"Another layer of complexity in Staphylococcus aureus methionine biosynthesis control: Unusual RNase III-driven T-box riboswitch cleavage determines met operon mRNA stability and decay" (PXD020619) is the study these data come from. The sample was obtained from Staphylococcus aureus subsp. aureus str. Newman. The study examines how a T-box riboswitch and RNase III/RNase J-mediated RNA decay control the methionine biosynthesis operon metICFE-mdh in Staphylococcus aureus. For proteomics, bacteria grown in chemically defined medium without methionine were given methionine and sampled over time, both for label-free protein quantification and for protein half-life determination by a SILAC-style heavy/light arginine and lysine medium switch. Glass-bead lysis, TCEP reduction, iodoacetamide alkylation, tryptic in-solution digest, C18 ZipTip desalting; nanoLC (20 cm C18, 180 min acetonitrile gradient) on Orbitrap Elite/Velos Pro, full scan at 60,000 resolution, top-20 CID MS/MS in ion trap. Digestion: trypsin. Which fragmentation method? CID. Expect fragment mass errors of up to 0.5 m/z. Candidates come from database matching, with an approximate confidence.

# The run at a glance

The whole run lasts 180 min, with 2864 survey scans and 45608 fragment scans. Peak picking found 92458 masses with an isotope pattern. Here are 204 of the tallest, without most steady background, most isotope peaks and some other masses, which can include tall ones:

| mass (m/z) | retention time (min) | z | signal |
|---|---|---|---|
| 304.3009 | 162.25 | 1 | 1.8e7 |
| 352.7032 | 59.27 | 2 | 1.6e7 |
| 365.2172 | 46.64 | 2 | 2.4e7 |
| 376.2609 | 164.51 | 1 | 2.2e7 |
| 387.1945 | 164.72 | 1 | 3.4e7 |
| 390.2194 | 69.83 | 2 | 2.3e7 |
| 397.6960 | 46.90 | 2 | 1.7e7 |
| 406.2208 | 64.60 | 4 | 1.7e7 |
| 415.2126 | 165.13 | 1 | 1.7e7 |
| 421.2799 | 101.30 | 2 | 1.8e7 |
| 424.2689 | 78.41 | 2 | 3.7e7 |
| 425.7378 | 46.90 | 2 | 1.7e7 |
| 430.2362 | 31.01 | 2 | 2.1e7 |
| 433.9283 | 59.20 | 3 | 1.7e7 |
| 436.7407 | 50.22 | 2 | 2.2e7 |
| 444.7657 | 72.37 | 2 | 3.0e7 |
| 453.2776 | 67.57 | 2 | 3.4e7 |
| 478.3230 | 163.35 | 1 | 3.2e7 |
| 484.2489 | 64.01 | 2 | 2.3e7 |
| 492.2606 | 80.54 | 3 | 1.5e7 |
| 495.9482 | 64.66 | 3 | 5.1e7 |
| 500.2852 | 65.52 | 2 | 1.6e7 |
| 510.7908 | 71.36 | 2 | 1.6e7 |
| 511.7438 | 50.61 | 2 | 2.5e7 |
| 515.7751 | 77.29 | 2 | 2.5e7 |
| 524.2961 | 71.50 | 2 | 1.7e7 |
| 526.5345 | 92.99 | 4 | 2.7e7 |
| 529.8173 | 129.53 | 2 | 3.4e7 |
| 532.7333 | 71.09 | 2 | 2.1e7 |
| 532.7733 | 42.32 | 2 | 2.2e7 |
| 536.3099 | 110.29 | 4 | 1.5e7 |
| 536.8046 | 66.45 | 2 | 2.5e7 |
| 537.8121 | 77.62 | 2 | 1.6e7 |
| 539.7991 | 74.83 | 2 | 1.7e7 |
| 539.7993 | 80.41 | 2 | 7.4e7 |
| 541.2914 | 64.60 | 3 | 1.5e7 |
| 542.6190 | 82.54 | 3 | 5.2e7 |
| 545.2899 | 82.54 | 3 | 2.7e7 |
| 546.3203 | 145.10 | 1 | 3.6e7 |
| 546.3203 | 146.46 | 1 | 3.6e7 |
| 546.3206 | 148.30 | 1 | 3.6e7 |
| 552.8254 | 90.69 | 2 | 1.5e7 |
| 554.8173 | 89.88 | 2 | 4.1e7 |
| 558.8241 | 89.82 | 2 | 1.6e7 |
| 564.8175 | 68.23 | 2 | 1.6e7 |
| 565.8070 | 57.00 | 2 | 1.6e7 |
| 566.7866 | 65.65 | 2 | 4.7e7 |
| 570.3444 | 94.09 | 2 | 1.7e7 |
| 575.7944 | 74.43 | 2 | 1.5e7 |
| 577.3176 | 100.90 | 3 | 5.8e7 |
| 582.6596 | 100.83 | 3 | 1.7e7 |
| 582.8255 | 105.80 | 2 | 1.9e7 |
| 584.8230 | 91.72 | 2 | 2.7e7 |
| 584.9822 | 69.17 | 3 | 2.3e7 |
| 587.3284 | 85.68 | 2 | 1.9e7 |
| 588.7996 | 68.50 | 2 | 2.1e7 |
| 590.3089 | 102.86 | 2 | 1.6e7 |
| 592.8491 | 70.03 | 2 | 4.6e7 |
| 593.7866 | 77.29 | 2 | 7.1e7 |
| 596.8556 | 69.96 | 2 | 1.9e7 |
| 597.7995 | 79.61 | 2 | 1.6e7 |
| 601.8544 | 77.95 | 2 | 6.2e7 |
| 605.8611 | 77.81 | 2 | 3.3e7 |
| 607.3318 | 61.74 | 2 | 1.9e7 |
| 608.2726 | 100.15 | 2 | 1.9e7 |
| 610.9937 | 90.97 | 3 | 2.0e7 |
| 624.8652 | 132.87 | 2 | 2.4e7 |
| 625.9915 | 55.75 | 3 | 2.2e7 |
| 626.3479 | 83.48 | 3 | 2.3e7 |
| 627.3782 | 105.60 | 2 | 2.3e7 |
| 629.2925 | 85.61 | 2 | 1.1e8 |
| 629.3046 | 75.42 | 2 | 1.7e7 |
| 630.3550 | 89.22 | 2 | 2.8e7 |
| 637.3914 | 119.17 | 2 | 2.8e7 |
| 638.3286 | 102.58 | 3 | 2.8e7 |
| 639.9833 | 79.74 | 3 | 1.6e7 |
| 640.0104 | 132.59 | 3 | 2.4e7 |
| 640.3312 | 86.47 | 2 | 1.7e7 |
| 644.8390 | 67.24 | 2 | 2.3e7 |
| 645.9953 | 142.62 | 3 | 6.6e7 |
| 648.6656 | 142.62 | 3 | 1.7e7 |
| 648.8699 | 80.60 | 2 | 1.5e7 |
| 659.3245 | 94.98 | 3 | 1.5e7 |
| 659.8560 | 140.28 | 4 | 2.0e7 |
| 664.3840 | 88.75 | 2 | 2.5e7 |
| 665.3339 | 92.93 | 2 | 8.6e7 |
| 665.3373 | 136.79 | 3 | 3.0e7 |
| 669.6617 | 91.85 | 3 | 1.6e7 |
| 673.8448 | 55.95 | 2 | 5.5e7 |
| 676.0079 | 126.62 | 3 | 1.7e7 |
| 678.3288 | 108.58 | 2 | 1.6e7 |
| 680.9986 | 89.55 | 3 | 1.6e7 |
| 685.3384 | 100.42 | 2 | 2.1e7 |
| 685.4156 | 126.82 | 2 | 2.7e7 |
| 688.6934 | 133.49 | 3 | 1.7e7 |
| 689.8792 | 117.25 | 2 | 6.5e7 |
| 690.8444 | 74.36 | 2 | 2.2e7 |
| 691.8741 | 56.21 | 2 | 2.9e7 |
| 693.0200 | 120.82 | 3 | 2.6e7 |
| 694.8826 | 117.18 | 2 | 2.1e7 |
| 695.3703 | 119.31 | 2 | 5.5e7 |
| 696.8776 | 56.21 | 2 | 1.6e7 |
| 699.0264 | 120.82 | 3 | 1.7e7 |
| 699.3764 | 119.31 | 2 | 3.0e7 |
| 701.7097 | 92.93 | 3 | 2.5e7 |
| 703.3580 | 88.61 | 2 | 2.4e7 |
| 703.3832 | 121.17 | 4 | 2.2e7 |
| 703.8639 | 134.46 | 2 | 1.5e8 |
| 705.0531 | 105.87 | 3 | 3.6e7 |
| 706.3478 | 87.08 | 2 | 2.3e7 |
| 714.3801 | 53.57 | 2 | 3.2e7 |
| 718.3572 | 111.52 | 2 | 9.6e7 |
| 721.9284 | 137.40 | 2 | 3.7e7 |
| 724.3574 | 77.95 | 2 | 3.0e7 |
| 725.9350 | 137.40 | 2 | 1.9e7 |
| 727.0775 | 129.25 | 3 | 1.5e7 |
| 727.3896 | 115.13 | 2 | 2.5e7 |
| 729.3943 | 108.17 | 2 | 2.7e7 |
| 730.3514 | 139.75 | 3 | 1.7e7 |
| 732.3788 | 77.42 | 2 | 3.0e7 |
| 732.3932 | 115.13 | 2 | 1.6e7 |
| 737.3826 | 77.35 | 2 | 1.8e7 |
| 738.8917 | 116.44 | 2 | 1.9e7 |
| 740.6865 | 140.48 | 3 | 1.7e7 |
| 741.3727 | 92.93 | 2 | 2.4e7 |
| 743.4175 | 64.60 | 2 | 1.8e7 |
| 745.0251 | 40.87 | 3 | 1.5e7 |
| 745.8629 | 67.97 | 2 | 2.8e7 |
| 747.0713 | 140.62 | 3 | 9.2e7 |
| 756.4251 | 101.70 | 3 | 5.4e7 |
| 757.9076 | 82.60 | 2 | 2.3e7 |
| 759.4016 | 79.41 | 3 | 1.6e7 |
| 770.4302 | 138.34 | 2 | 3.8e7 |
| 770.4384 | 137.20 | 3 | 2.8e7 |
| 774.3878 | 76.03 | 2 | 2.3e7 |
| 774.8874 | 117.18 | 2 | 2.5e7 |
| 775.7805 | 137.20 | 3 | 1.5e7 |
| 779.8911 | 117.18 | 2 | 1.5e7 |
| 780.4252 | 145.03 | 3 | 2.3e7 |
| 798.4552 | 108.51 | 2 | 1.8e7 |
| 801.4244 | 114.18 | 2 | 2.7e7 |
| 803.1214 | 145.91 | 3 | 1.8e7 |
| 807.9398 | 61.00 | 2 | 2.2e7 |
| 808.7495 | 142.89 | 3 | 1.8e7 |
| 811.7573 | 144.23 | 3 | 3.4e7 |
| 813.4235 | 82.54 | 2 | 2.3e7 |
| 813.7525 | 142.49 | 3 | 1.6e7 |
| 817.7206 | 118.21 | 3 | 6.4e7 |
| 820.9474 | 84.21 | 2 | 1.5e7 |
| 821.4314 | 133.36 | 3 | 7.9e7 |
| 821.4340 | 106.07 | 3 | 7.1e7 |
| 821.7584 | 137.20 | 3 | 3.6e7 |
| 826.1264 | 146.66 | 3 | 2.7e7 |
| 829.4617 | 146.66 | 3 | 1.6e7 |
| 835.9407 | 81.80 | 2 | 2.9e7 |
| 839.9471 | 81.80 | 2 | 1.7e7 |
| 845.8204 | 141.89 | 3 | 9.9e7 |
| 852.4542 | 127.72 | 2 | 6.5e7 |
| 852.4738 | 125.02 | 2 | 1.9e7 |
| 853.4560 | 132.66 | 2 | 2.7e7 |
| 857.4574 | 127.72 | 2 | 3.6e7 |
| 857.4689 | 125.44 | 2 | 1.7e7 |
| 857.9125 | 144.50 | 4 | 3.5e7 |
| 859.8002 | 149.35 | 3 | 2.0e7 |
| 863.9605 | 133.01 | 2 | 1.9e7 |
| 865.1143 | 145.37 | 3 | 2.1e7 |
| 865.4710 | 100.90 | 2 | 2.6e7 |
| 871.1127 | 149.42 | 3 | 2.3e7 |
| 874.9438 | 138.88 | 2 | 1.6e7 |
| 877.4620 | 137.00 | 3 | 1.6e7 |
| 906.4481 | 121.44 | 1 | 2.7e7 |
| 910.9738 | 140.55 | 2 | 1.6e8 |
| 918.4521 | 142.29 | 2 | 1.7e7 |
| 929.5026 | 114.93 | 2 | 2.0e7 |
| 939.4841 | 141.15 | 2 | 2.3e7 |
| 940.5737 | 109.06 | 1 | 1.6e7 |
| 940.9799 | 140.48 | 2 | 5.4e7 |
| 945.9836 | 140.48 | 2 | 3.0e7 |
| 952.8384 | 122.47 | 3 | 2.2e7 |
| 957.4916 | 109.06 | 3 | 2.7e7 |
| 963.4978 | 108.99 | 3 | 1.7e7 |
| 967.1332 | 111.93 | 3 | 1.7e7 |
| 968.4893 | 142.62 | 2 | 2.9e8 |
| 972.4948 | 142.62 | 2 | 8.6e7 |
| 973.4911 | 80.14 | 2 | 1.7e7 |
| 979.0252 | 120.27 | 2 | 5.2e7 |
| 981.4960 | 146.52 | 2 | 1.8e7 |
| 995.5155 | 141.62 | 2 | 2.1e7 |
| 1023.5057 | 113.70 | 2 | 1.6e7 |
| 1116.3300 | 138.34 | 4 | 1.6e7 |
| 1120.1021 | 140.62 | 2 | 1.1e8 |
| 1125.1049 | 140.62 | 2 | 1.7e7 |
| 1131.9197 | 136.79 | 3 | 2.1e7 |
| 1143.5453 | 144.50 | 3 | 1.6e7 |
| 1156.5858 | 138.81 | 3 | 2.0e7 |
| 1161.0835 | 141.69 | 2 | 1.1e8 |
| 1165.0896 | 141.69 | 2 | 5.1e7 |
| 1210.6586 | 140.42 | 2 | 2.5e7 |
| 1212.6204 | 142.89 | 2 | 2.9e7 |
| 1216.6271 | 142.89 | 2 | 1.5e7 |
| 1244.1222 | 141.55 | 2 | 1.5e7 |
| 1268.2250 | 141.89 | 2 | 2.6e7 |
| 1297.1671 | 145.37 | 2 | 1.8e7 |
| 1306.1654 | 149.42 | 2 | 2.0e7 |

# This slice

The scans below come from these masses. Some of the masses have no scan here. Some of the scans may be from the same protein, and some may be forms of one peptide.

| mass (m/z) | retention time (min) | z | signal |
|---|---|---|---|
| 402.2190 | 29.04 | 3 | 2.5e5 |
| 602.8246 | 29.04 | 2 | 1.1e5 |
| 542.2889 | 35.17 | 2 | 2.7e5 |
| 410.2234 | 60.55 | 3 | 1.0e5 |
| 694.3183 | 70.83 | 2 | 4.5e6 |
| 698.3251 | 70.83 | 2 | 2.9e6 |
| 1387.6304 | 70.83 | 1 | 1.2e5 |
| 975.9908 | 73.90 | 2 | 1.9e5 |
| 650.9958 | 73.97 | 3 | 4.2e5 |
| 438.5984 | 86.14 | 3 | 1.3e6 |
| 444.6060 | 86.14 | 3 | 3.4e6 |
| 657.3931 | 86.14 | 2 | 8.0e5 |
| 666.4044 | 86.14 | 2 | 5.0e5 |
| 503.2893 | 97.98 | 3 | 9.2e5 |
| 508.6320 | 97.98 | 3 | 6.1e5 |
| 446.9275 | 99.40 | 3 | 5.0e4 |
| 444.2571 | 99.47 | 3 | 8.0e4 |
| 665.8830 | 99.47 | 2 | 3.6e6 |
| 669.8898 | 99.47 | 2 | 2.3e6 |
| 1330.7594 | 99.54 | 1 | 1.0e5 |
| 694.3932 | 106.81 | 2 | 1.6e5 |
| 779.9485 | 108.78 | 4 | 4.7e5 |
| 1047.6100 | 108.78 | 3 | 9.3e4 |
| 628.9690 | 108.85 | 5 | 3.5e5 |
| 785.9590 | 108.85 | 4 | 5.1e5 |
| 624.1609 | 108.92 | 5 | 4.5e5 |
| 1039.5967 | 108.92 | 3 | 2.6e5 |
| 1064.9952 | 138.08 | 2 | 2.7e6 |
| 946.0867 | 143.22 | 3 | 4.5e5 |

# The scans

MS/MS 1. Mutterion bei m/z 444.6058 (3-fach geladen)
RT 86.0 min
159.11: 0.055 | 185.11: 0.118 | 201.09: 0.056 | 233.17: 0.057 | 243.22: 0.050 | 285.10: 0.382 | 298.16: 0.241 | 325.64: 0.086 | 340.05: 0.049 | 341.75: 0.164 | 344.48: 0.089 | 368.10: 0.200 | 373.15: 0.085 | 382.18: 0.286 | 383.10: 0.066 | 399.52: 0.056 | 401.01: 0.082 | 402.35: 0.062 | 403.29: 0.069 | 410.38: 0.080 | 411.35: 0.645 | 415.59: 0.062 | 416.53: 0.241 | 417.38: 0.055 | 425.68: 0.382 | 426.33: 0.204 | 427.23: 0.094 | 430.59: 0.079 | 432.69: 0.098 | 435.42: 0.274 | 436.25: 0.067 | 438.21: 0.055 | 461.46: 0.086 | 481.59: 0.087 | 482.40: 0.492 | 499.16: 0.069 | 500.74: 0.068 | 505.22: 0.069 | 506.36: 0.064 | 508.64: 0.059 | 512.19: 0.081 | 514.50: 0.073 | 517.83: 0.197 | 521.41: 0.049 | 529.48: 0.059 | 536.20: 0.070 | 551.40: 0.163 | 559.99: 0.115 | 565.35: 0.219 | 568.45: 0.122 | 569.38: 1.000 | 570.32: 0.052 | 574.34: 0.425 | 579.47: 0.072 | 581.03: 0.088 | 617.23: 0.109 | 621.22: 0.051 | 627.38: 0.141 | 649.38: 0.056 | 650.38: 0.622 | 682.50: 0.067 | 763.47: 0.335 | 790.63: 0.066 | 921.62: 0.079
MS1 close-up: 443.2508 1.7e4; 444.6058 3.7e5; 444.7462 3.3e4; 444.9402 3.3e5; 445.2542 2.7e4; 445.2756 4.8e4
Fragment assignments: 569.38 -> y5 | 411.35 -> y3 | 650.38 -> b6 | 482.40 -> y4 | 574.34 -> y10++ or b11++ | 285.10 -> y5++ | 425.68 -> b8++ | 763.47 -> b7 | 382.18 -> b7++ | 298.16 -> y2 | 565.35 -> b11-H2O++ or y10-H2O++ | 517.83 -> b10++ | 341.75 -> y6++ | 551.40 -> y5-H2O | 185.11 -> y1 or b2 | 461.46 -> b9++ | 325.64 -> b6++ | 921.62 -> b9 | 682.50 -> y6 | 570.32 -> y5 13C | 521.41 -> b5
Peptide matches: {"AIK(+8)AEEISALLR(+10)": "99%"}

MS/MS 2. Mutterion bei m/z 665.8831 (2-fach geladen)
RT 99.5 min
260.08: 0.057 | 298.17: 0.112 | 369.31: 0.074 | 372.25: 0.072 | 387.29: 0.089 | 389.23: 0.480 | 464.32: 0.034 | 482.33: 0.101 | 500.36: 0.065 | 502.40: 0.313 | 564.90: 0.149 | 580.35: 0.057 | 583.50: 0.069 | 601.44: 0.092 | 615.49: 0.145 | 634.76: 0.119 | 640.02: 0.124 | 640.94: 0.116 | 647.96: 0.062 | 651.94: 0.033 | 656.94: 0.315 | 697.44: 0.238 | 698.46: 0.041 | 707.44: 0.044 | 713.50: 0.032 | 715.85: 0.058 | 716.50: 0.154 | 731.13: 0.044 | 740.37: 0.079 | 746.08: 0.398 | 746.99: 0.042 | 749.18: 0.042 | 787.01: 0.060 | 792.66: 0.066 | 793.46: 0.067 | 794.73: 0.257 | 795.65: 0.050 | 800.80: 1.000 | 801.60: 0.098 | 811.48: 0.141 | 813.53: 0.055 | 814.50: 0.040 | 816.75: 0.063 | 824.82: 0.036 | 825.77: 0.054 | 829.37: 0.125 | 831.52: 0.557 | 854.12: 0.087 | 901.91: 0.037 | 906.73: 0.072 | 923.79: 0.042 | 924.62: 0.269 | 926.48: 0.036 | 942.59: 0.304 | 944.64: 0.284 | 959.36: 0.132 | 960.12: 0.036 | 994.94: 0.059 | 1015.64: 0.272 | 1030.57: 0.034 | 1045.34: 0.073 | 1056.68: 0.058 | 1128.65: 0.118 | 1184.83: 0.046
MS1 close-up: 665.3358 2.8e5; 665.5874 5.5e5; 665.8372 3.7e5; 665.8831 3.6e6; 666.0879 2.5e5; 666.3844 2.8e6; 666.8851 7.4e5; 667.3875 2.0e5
Fragment assignments: 831.52 -> y7 | 389.23 -> y3 | 656.94 -> precursor-H2O++ | 502.40 -> y4 | 942.59 -> b9 | 944.64 -> y8 | 1015.64 -> y9 | 924.62 -> b9-H2O | 716.50 -> y6 | 564.90 -> y10++ | 615.49 -> y5 | 811.48 -> b8-H2O | 1128.65 -> y10 | 298.17 -> b3-H2O | 482.33 -> b5-H2O | 387.29 -> b4 | 369.31 -> b4-H2O | 372.25 -> y3-NH3 | 500.36 -> b5 | 1056.68 -> b10 | 813.53 -> y7-H2O | 1184.83 -> b11
Peptide matches: {"TTIAIDTILNQK": "99%"}

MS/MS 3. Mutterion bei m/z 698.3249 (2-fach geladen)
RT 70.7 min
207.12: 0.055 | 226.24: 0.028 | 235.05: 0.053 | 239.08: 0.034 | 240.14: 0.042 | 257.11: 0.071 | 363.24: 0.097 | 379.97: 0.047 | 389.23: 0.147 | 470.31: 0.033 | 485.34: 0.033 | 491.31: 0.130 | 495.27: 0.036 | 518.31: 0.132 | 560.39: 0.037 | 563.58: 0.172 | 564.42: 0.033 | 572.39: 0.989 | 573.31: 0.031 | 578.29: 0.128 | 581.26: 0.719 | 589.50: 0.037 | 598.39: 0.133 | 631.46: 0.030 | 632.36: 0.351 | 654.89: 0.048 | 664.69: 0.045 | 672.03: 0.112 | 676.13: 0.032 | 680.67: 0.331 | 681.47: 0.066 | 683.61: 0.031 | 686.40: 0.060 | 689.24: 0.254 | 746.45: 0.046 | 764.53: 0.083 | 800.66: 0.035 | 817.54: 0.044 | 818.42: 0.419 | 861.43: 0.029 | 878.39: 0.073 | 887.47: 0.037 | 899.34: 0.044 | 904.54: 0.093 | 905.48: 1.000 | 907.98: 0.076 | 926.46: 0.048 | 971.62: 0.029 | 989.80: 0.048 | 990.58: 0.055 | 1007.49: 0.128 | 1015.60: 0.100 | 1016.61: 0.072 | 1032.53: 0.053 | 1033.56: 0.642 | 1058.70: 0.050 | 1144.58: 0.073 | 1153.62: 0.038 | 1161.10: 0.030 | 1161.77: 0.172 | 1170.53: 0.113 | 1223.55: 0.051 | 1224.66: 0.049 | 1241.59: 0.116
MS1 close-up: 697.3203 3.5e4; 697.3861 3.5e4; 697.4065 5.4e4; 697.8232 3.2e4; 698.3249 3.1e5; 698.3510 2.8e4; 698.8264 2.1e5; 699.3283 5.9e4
Fragment assignments: 905.48 -> y7 | 572.39 -> y9-H2O++ | 581.26 -> y9++ | 1033.56 -> y8 | 818.42 -> y6 | 632.36 -> y5 | 689.24 -> precursor-H2O++ | 1161.77 -> y9 | 389.23 -> y3 | 518.31 -> y4 | 491.31 -> b4 | 1007.49 -> b8 | 578.29 -> b5 | 1241.59 -> b10 | 1170.53 -> b9 | 1015.60 -> y8-H2O | 363.24 -> b3 | 764.53 -> b6 | 1144.58 -> y9-NH3 | 878.39 -> b7 | 207.12 -> a2 | 990.58 -> b8-NH3 | 235.05 -> b2 | 1223.55 -> b10-H2O | 654.89 -> y10++ | 746.45 -> b6-H2O | 1153.62 -> b9-NH3 | 887.47 -> y7-H2O | 560.39 -> b5-H2O | 861.43 -> b7-NH3 | 226.24 -> y2
Peptide matches: {"SFQQSWNEYAK(+8)": "99%"}

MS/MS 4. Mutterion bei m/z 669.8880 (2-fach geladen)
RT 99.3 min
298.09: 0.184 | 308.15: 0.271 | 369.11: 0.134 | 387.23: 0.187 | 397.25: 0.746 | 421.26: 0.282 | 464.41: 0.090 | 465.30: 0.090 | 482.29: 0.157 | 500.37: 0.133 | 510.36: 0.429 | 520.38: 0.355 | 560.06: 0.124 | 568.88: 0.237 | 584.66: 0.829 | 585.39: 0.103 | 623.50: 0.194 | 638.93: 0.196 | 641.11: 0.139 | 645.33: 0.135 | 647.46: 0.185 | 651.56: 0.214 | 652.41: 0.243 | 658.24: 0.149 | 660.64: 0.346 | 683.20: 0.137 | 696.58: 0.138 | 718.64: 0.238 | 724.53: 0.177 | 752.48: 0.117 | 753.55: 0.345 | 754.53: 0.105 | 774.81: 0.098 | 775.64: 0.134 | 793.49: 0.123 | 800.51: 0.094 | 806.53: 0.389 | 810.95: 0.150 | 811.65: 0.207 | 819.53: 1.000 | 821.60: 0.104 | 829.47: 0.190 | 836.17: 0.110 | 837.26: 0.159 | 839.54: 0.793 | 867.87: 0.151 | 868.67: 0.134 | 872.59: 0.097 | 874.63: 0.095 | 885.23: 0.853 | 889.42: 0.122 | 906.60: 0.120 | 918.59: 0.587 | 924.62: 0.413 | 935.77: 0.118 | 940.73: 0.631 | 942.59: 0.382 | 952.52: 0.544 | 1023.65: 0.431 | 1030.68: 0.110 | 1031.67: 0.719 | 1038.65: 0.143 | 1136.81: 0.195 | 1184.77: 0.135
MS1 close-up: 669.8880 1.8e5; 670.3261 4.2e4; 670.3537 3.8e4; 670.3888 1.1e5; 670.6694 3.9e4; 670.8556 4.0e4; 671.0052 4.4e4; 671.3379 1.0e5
Relative to scan 2, this peptide measures about 8.01 Da heavier. Recurring here: that scan's b4, b5, b9 and b11. Shifted by that mass: that scan's y3 to 397.25, y4 to 510.36, y5 to 623.50, y6 to 724.53, y7 to 839.54.
Fragment assignments: 839.54 -> y7 | 397.25 -> y3 | 952.52 -> y8 | 1023.65 -> y9 | 510.36 -> y4 | 924.62 -> b9-H2O | 942.59 -> b9 | 660.64 -> precursor-H2O++ | 568.88 -> y10++ | 1136.81 -> y10 | 623.50 -> y5 | 829.47 -> b8 | 387.23 -> b4 | 724.53 -> y6 | 482.29 -> b5-H2O | 1038.65 -> b10-H2O | 1184.77 -> b11 | 500.37 -> b5
Peptide matches: {"TTIAIDTILNQK(+8)": "99%"}

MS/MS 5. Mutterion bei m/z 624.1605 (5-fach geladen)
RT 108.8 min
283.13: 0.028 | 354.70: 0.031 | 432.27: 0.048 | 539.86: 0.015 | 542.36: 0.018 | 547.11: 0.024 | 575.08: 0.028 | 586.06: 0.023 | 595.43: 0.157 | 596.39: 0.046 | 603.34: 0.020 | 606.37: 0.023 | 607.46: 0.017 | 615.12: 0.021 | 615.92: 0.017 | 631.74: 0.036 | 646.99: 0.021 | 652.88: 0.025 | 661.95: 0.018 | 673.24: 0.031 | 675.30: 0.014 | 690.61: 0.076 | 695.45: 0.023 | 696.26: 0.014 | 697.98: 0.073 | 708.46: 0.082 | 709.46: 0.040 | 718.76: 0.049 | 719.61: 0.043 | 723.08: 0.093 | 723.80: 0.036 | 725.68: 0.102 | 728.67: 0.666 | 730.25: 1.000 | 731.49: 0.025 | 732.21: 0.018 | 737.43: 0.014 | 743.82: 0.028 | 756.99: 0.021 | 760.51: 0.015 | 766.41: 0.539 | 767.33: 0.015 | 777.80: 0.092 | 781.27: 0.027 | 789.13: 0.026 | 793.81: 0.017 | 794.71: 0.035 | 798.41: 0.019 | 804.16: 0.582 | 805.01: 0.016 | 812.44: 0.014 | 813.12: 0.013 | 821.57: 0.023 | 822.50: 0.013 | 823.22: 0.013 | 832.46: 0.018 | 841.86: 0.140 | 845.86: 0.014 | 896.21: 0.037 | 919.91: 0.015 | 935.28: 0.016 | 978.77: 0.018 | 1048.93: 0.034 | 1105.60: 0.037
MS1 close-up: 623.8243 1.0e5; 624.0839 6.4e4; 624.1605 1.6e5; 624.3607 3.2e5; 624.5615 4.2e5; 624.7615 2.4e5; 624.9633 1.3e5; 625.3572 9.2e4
Fragment assignments: 728.67 -> b19+++ | 766.41 -> b20+++ | 595.43 -> y5 | 841.86 -> b22+++ | 708.46 -> y6 | 432.27 -> y4 | 596.39 -> y5 13C | 709.46 -> y6 13C | 354.70 -> y6++ | 821.57 -> y7 | 822.50 -> y7 13C
Peptide matches: {"TVEVLKQDQNKPLPVEHQVLIIYALTK": "99%"}

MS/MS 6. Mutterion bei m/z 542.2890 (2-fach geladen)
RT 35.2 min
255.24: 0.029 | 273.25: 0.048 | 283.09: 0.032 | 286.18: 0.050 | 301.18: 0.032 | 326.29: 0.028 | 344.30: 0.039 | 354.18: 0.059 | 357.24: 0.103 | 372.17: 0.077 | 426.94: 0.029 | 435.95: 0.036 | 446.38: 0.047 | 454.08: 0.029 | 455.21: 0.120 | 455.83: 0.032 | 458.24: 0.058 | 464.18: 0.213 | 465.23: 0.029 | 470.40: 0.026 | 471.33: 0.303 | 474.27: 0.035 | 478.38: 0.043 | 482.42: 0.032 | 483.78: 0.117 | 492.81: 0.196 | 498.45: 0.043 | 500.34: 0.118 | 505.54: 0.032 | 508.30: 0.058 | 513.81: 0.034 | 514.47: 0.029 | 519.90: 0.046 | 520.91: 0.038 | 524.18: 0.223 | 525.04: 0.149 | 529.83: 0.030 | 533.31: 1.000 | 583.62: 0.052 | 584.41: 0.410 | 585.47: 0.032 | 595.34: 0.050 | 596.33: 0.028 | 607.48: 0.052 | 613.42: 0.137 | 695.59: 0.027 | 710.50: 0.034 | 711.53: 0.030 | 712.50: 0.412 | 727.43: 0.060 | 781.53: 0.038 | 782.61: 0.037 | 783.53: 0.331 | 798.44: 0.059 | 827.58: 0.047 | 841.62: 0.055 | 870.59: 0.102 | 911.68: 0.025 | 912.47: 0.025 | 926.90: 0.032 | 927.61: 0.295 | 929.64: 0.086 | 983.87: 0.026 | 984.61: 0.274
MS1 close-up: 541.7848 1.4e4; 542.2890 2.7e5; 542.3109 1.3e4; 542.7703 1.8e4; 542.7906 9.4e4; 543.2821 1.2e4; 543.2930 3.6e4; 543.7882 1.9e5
Fragment assignments: 533.31 -> precursor-H2O++ | 712.50 -> y6 | 584.41 -> y5 | 783.53 -> y7 | 471.33 -> y4 | 927.61 -> y9 | 984.61 -> y10 | 492.81 -> y10++ | 613.42 -> b7 | 500.34 -> b6 | 357.24 -> y3 | 870.59 -> y8 | 929.64 -> b10 | 727.43 -> b8 | 798.44 -> b9 | 354.18 -> b5-H2O | 286.18 -> y2 | 595.34 -> b7-H2O | 273.25 -> a4 | 344.30 -> a5 | 781.53 -> b9-NH3 | 710.50 -> b8-NH3 | 482.42 -> b6-H2O | 301.18 -> b4
Peptide matches: {"VGGSAQINAMK(+8)": "99%"}

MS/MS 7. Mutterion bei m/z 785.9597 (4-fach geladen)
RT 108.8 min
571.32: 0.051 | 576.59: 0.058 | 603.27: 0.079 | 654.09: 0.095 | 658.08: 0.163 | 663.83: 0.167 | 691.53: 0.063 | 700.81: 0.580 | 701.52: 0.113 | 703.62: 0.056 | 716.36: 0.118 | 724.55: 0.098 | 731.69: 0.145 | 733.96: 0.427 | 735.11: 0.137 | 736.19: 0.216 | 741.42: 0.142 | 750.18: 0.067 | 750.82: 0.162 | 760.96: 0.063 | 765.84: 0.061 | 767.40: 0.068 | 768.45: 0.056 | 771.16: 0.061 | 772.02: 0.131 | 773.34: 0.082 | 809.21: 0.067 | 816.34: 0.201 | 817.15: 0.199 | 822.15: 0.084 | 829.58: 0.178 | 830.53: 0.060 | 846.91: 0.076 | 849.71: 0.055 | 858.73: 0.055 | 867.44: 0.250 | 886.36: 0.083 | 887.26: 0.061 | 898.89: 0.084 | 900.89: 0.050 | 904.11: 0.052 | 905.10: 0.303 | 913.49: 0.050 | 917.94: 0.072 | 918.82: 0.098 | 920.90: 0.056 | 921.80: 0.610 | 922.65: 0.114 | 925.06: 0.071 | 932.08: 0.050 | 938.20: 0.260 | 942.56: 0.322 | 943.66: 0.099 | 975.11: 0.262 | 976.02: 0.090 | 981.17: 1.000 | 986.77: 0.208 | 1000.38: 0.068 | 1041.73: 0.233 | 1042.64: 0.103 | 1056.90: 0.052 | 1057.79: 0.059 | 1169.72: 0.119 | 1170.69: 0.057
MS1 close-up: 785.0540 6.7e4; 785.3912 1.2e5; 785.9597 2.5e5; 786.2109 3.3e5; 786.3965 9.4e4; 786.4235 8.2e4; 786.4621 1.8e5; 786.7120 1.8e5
Fragment assignments: 981.17 -> y25+++ | 921.80 -> y16++ | 700.81 -> b18+++ | 733.96 -> b19+++ | 942.56 -> y8 | 905.10 -> y23+++ | 938.20 -> y24+++ | 867.44 -> y22+++ | 1041.73 -> y9 | 986.77 -> b17++ | 829.58 -> y7 | 1169.72 -> y10 | 716.36 -> y6 | 1042.64 -> y9 13C | 943.66 -> y8 13C | 822.15 -> y21+++ | 603.27 -> y5 | 830.53 -> y7 13C | 1170.69 -> y10 13C
Peptide matches: {"TVEVLK(+8)QDQNK(+8)PLPVEHQVLIIYALTK(+8)": "99%"}

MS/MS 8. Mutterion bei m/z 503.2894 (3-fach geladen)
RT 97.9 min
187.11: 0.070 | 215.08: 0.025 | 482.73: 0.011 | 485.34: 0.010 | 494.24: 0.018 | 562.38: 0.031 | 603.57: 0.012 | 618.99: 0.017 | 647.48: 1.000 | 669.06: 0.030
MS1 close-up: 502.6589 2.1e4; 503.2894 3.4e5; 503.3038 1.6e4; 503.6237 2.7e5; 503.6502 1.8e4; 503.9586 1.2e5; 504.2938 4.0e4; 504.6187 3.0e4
Fragment assignments: 647.48 -> y11++ | 187.11 -> a2 | 562.38 -> y9++ | 215.08 -> b2
Peptide matches: {"TIGIDKINFYVPK": "45%", "TLGIDKINFYVPK": "45%"}
The sequence fits with Ile and with Leu.

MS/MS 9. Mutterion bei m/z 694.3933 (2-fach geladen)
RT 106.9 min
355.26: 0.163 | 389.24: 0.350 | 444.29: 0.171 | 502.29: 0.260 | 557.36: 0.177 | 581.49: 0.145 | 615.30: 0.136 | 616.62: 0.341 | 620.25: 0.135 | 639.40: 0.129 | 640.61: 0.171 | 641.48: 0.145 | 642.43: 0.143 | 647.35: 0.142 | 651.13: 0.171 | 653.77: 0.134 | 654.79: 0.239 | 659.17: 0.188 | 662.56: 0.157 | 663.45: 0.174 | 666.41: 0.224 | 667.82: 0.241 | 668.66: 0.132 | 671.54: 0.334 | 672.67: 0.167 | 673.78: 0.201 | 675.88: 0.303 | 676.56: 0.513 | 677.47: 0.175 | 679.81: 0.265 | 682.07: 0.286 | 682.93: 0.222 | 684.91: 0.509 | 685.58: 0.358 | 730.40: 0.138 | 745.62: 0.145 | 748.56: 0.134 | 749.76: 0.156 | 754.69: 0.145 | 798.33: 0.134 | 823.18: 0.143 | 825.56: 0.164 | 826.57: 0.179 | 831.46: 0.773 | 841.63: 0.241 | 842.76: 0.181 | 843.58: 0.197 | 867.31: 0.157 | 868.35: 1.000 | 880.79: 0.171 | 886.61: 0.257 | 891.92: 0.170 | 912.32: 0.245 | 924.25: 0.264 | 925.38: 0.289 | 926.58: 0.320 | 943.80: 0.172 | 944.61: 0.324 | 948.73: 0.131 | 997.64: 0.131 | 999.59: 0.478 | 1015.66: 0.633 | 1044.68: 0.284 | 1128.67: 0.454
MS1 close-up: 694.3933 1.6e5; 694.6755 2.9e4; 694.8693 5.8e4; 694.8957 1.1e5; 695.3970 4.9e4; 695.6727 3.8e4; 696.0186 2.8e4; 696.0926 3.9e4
Compared with scan 2, the neutral mass is about 57.02 Da heavier. Recurring here: that scan's y3, y4, y5, y7, y8, y9 and y10. Moved by the same mass: that scan's b4 to 444.29, b5 to 557.36, b9 to 999.59.
Fragment assignments: 831.46 -> y7 | 1015.66 -> y9 | 684.91 -> precursor-H2O++ | 999.59 -> b9 | 1128.67 -> y10 | 389.24 -> y3 | 944.61 -> y8 | 502.29 -> y4 | 886.61 -> b8 | 557.36 -> b5 | 444.29 -> b4 | 355.26 -> b3-H2O | 615.30 -> y5
Peptide matches: {"(cam)-TTIAIDTILNQK": "70%", "another sequence or form": "30%"}

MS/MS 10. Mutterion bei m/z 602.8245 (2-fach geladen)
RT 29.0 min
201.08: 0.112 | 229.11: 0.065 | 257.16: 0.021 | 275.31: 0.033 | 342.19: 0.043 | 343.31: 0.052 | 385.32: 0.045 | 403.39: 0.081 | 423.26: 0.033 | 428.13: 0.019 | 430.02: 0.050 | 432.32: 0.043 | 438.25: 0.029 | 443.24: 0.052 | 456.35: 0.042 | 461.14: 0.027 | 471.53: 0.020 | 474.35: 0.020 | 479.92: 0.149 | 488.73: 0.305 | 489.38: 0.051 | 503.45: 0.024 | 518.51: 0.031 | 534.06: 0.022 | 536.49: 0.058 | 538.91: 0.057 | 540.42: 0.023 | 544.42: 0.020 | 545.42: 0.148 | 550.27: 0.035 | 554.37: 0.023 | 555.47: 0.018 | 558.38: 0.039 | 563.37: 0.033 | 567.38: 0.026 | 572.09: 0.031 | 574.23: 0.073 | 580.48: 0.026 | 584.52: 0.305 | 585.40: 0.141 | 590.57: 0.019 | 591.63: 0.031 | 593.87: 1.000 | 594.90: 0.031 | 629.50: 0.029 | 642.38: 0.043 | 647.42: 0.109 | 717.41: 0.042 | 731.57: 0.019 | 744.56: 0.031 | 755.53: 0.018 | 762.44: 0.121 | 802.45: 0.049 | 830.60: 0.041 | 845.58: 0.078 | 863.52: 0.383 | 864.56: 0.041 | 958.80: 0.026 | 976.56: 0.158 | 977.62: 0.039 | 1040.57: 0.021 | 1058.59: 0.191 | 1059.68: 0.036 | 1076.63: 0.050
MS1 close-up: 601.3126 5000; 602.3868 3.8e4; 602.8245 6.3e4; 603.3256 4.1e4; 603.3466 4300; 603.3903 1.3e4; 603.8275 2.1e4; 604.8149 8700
Fragment assignments: 593.87 -> precursor-H2O++ | 863.52 -> y7 | 488.73 -> y8++ | 1058.59 -> b9 | 976.56 -> y8 | 479.92 -> y8-H2O++ | 545.42 -> y9++ | 762.44 -> y6 | 201.08 -> a2 | 647.42 -> y5 | 403.39 -> y3 | 229.11 -> b2 | 443.24 -> b4 | 802.45 -> b7 | 385.32 -> y3-H2O | 342.19 -> b3 | 432.32 -> y7++ | 864.56 -> y7 13C | 977.62 -> y8 13C | 558.38 -> b5 | 1059.68 -> b9 13C | 275.31 -> y2 | 518.51 -> y4 | 1040.57 -> b9-H2O | 257.16 -> y2-H2O
Peptide matches: {"DIITDEDKKK": "99%"}

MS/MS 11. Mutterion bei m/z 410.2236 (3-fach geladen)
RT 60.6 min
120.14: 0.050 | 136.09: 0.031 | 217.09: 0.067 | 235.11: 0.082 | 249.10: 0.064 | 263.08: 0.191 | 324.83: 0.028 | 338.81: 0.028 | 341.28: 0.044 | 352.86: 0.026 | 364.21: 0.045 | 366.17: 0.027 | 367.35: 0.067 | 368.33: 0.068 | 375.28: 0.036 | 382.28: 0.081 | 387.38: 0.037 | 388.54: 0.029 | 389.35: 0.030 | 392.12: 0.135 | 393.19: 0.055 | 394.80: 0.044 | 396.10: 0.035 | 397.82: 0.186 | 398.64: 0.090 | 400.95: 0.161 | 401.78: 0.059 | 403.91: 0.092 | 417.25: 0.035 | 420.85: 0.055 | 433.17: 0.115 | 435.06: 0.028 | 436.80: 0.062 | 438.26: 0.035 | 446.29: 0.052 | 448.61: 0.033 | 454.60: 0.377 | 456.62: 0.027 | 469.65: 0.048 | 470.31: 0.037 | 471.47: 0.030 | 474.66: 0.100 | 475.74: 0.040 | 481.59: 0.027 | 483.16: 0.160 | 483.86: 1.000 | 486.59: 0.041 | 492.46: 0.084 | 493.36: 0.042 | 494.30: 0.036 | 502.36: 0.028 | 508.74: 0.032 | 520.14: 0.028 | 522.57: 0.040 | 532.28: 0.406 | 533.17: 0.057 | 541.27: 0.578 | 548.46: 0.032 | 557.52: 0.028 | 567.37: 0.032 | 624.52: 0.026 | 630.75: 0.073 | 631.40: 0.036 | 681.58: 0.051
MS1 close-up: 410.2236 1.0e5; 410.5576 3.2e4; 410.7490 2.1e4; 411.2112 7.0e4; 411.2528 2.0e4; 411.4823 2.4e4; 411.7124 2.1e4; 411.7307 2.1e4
Fragment assignments: 483.86 -> y8++ | 541.27 -> y9++ | 532.28 -> y9-H2O++ | 263.08 -> b2 | 397.82 -> y6++ | 433.17 -> y7++ | 235.11 -> a2 | 364.21 -> b3 | 438.26 -> y3 | 567.37 -> y4
Peptide matches: {"FDTAINEFK(+8)K(+8)": "99%"}

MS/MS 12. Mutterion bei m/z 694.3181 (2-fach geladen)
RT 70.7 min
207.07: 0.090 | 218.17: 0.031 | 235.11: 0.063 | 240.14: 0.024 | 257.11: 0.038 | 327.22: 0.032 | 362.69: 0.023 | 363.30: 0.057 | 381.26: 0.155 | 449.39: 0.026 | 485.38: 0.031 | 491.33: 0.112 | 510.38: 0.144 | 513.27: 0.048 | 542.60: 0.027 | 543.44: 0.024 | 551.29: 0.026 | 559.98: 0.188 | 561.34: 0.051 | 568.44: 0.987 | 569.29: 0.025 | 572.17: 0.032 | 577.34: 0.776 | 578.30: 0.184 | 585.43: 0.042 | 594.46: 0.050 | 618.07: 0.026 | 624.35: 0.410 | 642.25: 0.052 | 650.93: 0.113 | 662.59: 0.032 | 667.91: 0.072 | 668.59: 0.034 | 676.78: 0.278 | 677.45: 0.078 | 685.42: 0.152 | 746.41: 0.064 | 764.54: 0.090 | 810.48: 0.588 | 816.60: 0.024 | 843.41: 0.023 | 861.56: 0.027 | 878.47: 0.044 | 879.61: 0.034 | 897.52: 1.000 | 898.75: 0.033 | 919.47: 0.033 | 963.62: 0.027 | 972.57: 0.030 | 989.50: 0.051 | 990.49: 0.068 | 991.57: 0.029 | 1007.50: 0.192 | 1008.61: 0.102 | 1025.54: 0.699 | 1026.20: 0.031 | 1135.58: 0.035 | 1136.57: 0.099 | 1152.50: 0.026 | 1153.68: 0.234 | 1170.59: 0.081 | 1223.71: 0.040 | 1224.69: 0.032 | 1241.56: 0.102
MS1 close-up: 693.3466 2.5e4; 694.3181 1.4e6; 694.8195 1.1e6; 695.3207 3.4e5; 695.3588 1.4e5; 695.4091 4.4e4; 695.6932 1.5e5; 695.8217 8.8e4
Relative to scan 3, this peptide measures about 8.01 Da lighter. Shared peaks include that scan's b2, b4, b6, b7, b8, b9 and b10. Moved by the same mass: that scan's y3 to 381.26, y4 to 510.38, y5 to 624.35, y6 to 810.48, y7 to 897.52.
Fragment assignments: 897.52 -> y7 | 568.44 -> y9-H2O++ | 577.34 -> y9++ | 1025.54 -> y8 | 810.48 -> y6 | 624.35 -> y5 | 1153.68 -> y9 | 1007.50 -> b8 | 381.26 -> y3 | 685.42 -> precursor-H2O++ | 510.38 -> y4 | 650.93 -> y10++ | 491.33 -> b4 | 1008.61 -> b8 13C | 1241.56 -> b10 | 1136.57 -> y9-NH3 | 207.07 -> a2 | 764.54 -> b6 | 1170.59 -> b9 | 990.49 -> b8-NH3 | 746.41 -> b6-H2O | 235.11 -> b2 | 561.34 -> b5-NH3 | 989.50 -> b8-H2O | 878.47 -> b7 | 1223.71 -> b10-H2O | 1135.58 -> y9-H2O | 991.57 -> b8-NH3 13C | 861.56 -> b7-NH3 | 449.39 -> y7++ | 1152.50 -> b9-H2O
Peptide matches: {"SFQQSWNEYAK": "99%"}

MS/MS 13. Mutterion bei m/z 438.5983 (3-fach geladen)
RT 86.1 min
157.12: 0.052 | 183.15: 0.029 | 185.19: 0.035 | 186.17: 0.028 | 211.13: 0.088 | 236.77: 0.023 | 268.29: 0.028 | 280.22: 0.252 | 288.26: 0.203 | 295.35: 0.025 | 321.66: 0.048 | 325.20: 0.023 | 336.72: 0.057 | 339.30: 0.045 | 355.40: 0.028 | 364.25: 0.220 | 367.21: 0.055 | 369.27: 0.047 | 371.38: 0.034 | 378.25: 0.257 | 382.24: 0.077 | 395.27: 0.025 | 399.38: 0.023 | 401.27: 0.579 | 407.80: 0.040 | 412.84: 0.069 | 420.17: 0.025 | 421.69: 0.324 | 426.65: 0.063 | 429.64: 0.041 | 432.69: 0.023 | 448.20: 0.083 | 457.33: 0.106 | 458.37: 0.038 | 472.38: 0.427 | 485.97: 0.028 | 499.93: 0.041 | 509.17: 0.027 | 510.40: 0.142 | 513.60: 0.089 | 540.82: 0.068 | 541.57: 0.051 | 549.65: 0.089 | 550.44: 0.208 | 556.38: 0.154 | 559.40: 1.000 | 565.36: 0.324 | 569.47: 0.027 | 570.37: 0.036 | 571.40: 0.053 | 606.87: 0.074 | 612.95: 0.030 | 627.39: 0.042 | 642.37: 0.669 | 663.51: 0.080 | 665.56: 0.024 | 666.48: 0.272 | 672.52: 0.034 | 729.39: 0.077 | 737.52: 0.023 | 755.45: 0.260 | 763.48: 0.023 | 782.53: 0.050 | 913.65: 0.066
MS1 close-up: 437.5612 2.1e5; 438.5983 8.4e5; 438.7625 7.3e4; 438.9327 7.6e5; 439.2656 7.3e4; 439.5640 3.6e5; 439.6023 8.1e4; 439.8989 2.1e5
Fragment assignments: 559.40 -> y5 | 642.37 -> b6 | 401.27 -> y3 or y7++ | 472.38 -> y4 | 421.69 -> b8++ | 565.36 -> y10++ | 755.45 -> b7 | 378.25 -> b7++ | 280.22 -> y5++ | 288.26 -> y2 | 556.38 -> y10-H2O++ | 513.60 -> b10++ | 448.20 -> b9-H2O++ | 336.72 -> y6++ | 570.37 -> b11++ | 185.19 -> b2 | 672.52 -> y6
Peptide matches: {"AIKAEEISALLR": "99%"}

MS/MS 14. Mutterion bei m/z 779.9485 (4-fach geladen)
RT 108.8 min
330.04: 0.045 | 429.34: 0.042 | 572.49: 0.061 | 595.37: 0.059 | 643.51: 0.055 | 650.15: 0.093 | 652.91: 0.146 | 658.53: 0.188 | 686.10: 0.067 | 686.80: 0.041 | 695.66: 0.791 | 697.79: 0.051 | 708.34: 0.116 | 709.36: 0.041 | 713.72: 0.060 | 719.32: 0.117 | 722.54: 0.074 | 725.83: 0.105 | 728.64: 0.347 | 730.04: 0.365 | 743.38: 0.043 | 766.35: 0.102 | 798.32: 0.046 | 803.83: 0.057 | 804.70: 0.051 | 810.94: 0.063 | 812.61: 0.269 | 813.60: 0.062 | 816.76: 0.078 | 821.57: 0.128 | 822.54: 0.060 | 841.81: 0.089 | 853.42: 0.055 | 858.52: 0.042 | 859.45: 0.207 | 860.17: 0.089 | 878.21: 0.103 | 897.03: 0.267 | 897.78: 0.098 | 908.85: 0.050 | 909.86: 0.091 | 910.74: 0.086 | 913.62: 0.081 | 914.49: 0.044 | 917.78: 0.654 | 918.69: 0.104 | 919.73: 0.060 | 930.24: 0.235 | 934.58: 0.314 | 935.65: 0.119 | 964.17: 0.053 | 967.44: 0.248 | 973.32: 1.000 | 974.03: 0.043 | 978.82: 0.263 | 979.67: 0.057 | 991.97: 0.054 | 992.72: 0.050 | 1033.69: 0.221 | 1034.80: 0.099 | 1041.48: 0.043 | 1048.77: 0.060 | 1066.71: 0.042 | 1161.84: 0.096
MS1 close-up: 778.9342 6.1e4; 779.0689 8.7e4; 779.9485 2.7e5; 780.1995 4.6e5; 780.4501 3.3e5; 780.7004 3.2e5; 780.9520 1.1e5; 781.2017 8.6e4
The same neutral mass as scan 5, in a different charge state and at about the same time. The peaks in common include scan 5's b19+++, b20+++, b22+++, y5, y6 and y7.
Fragment assignments: 973.32 -> y25+++ or y17-NH3++ | 695.66 -> b18+++ | 917.78 -> y16++ | 728.64 -> b19+++ | 934.58 -> y8 | 812.61 -> y14++ | 897.03 -> y23+++ | 978.82 -> b17++ | 930.24 -> y24+++ | 1033.69 -> y9 | 859.45 -> y22+++ | 652.91 -> b17+++ | 821.57 -> y7 | 935.65 -> y8 13C | 708.34 -> y6 | 766.35 -> b20+++ | 1034.80 -> y9 13C | 1161.84 -> y10 | 650.15 -> y11++ | 909.86 -> b16++ | 860.17 -> y15-H2O++ | 841.81 -> b22+++ | 913.62 -> b8 | 822.54 -> y7 13C | 595.37 -> y5 | 330.04 -> b3 | 914.49 -> b8 13C | 1041.48 -> b9 | 429.34 -> b4 | 709.36 -> y6 13C
Peptide matches: {"TVEVLKQDQNKPLPVEHQVLIIYALTK": "99%"}

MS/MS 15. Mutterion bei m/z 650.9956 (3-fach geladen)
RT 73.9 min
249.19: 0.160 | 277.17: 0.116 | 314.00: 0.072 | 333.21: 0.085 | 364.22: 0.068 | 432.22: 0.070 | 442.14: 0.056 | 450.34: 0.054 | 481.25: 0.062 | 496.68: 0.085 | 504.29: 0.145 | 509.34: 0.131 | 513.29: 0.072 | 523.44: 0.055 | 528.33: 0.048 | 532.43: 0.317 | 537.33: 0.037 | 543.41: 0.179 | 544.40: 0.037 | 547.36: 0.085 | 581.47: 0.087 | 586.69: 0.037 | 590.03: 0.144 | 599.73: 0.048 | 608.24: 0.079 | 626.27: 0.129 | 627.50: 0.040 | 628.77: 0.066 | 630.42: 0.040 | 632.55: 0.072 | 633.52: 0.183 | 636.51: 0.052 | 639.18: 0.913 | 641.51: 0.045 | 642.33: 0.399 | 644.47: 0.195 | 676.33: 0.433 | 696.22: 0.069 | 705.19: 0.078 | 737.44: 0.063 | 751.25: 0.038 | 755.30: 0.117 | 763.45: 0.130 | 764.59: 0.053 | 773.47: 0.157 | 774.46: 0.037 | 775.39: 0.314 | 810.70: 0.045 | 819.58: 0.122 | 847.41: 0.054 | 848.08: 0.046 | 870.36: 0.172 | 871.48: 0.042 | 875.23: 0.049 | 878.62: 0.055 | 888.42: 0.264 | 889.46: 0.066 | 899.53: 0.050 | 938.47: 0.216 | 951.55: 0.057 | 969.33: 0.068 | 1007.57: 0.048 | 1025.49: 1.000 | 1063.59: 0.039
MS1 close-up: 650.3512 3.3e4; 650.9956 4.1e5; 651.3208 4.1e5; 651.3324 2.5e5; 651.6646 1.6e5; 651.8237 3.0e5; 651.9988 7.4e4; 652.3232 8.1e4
Fragment assignments: 642.33 -> y11-H2O++ | 532.43 -> b10++ | 888.42 -> y7 | 644.47 -> y5 | 633.52 -> b6-NH3 | 543.41 -> y4 | 870.36 -> y7-H2O | 773.47 -> y6 | 590.03 -> b11++ | 509.34 -> a5 | 763.45 -> b7 | 626.27 -> y5-H2O | 819.58 -> b15++ | 755.30 -> b14++ or y6-H2O | 496.68 -> b9++ | 705.19 -> b13++ | 632.55 -> b6-H2O | 889.46 -> y7 13C | 878.62 -> b8 | 450.34 -> b4 | 764.59 -> b7 13C | 1063.59 -> b10 | 774.46 -> y6 13C | 544.40 -> y4 13C
Peptide matches: {"K(+8)ALESIIDNADETTQER(+10)": "99%"}

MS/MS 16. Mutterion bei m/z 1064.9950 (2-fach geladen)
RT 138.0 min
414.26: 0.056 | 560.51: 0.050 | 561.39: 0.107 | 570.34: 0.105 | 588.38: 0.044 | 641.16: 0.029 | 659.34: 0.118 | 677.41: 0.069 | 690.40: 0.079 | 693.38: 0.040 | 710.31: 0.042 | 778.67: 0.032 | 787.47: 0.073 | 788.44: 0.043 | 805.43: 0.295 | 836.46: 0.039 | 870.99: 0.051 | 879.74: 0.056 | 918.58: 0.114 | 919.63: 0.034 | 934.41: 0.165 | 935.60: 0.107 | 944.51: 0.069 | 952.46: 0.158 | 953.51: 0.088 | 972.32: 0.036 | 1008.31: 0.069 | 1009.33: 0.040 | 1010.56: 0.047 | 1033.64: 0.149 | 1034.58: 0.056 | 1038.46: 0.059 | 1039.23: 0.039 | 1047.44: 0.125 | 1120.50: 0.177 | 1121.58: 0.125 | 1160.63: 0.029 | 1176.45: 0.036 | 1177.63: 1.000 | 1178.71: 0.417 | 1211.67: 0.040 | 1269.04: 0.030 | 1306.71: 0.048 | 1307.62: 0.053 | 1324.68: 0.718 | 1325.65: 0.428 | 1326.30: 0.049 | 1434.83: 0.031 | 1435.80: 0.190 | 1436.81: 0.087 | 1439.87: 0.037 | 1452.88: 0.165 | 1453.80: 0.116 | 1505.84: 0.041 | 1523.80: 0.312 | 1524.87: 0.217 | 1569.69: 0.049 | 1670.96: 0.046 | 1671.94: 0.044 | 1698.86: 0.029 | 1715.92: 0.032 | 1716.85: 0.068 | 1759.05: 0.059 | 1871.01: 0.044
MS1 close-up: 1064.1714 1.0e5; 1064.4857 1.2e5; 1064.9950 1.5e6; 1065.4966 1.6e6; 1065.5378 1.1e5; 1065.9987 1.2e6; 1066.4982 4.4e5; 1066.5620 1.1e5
Fragment assignments: 1177.63 -> y11 | 1324.68 -> y12 | 1325.65 -> y12 13C | 1178.71 -> y11 13C | 1523.80 -> y14 | 805.43 -> y7 or b7 | 1524.87 -> y14 13C | 1435.80 -> y13-NH3 | 1120.50 -> y10 | 1452.88 -> y13 | 934.41 -> b8-H2O | 952.46 -> b8 | 1033.64 -> y9 | 1121.58 -> y10 13C | 659.34 -> b6-H2O | 1453.80 -> y13 13C | 918.58 -> y8 | 935.60 -> b8-H2O 13C | 561.39 -> y5 | 953.51 -> b8 13C | 1436.81 -> y13-NH3 13C | 690.40 -> y6 | 677.41 -> b6 | 1034.58 -> y9 13C | 414.26 -> y4 | 1670.96 -> y15 | 1671.94 -> y15 13C | 1871.01 -> b17-NH3 | 588.38 -> b5-H2O | 1505.84 -> y14-H2O | 1211.67 -> b11 | 919.63 -> y8 13C | 1715.92 -> b15 | 1434.83 -> y13-H2O | 1698.86 -> b15-NH3 | 1160.63 -> y11-NH3
Peptide matches: {"ELESFAQFGSDLDEFTASK(+8)": "99%"}

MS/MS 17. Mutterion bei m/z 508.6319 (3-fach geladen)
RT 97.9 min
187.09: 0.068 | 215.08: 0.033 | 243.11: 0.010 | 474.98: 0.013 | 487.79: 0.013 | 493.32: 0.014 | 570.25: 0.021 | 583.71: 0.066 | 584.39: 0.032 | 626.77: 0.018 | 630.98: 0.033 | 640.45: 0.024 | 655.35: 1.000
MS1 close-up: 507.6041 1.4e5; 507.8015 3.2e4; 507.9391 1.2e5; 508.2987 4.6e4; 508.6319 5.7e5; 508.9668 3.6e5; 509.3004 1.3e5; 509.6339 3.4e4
Fragment assignments: 655.35 -> y11++ | 187.09 -> a2 | 215.08 -> b2 | 570.25 -> y9++
Peptide matches: {"TIGIDK(+8)INFYVPK(+8)": "40%", "TLGIDK(+8)INFYVPK(+8)": "40%", "another sequence or form": "20%"}
The sequence fits with Ile and with Leu.

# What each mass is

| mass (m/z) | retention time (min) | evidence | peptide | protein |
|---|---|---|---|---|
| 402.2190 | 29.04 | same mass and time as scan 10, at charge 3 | DIITDEDKKK | mvaS |
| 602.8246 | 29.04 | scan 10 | DIITDEDKKK | mvaS |
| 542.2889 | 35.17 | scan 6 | VGGSAQINAMK(+8) | atpA |
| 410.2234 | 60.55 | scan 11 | FDTAINEFK(+8)K(+8) | atpA |
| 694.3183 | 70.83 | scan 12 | SFQQSWNEYAK | mvaS |
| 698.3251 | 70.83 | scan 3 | SFQQSWNEYAK(+8) | mvaS |
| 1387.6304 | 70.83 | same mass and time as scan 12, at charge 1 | SFQQSWNEYAK | mvaS |
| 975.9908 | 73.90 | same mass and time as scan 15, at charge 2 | K(+8)ALESIIDNADETTQER(+10) | mvaS |
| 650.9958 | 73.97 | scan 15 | K(+8)ALESIIDNADETTQER(+10) | mvaS |
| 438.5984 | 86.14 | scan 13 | AIKAEEISALLR | atpA |
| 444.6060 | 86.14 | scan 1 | AIK(+8)AEEISALLR(+10) | atpA |
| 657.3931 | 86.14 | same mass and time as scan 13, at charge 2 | AIKAEEISALLR | atpA |
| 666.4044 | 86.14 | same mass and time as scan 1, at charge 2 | AIK(+8)AEEISALLR(+10) | atpA |
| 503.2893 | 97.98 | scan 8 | TIGIDKINFYVPK (I or L uncertain) | mvaS |
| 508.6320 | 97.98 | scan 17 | TIGIDK(+8)INFYVPK(+8) (only a guess) | mvaS, if the peptide is right |
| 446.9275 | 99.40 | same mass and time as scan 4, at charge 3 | TTIAIDTILNQK(+8) | atpA |
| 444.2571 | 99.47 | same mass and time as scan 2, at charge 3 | TTIAIDTILNQK | atpA |
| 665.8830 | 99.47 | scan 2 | TTIAIDTILNQK | atpA |
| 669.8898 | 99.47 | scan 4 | TTIAIDTILNQK(+8) | atpA |
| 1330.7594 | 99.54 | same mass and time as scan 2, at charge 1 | TTIAIDTILNQK | atpA |
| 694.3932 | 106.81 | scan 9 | (cam)-TTIAIDTILNQK (uncertain) | atpA, if the peptide is right |
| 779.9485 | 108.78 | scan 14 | TVEVLKQDQNKPLPVEHQVLIIYALTK | atpA |
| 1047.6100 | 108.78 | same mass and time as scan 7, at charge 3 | TVEVLK(+8)QDQNK(+8)PLPVEHQVLIIYALTK(+8) | atpA |
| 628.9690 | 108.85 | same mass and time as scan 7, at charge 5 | TVEVLK(+8)QDQNK(+8)PLPVEHQVLIIYALTK(+8) | atpA |
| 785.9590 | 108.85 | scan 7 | TVEVLK(+8)QDQNK(+8)PLPVEHQVLIIYALTK(+8) | atpA |
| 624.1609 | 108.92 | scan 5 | TVEVLKQDQNKPLPVEHQVLIIYALTK | atpA |
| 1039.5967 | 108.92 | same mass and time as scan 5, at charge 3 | TVEVLKQDQNKPLPVEHQVLIIYALTK | atpA |
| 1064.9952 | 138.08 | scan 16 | ELESFAQFGSDLDEFTASK(+8) | atpA |
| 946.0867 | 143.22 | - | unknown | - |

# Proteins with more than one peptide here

- Scans 1, 2, 4, 5, 6, 7, 11, 13, 14 and 16: 6 peptides of ATP synthase subunit alpha (atpA, A6QIU9). These scans cover residues 2-13, 176-187, 366-376, 391-409, 416-442 and 487-496 of its 502 residues. Scan 9 may belong here too.
- Scans 3, 8, 10, 12 and 15: 4 peptides of 3-hydroxy-3-methylglutaryl coenzyme A synthase (mvaS, A0A0H3KAI2). These scans cover residues 2-14, 61-70, 208-218 and 242-258 of its 388 residues. Scan 17 may belong here too.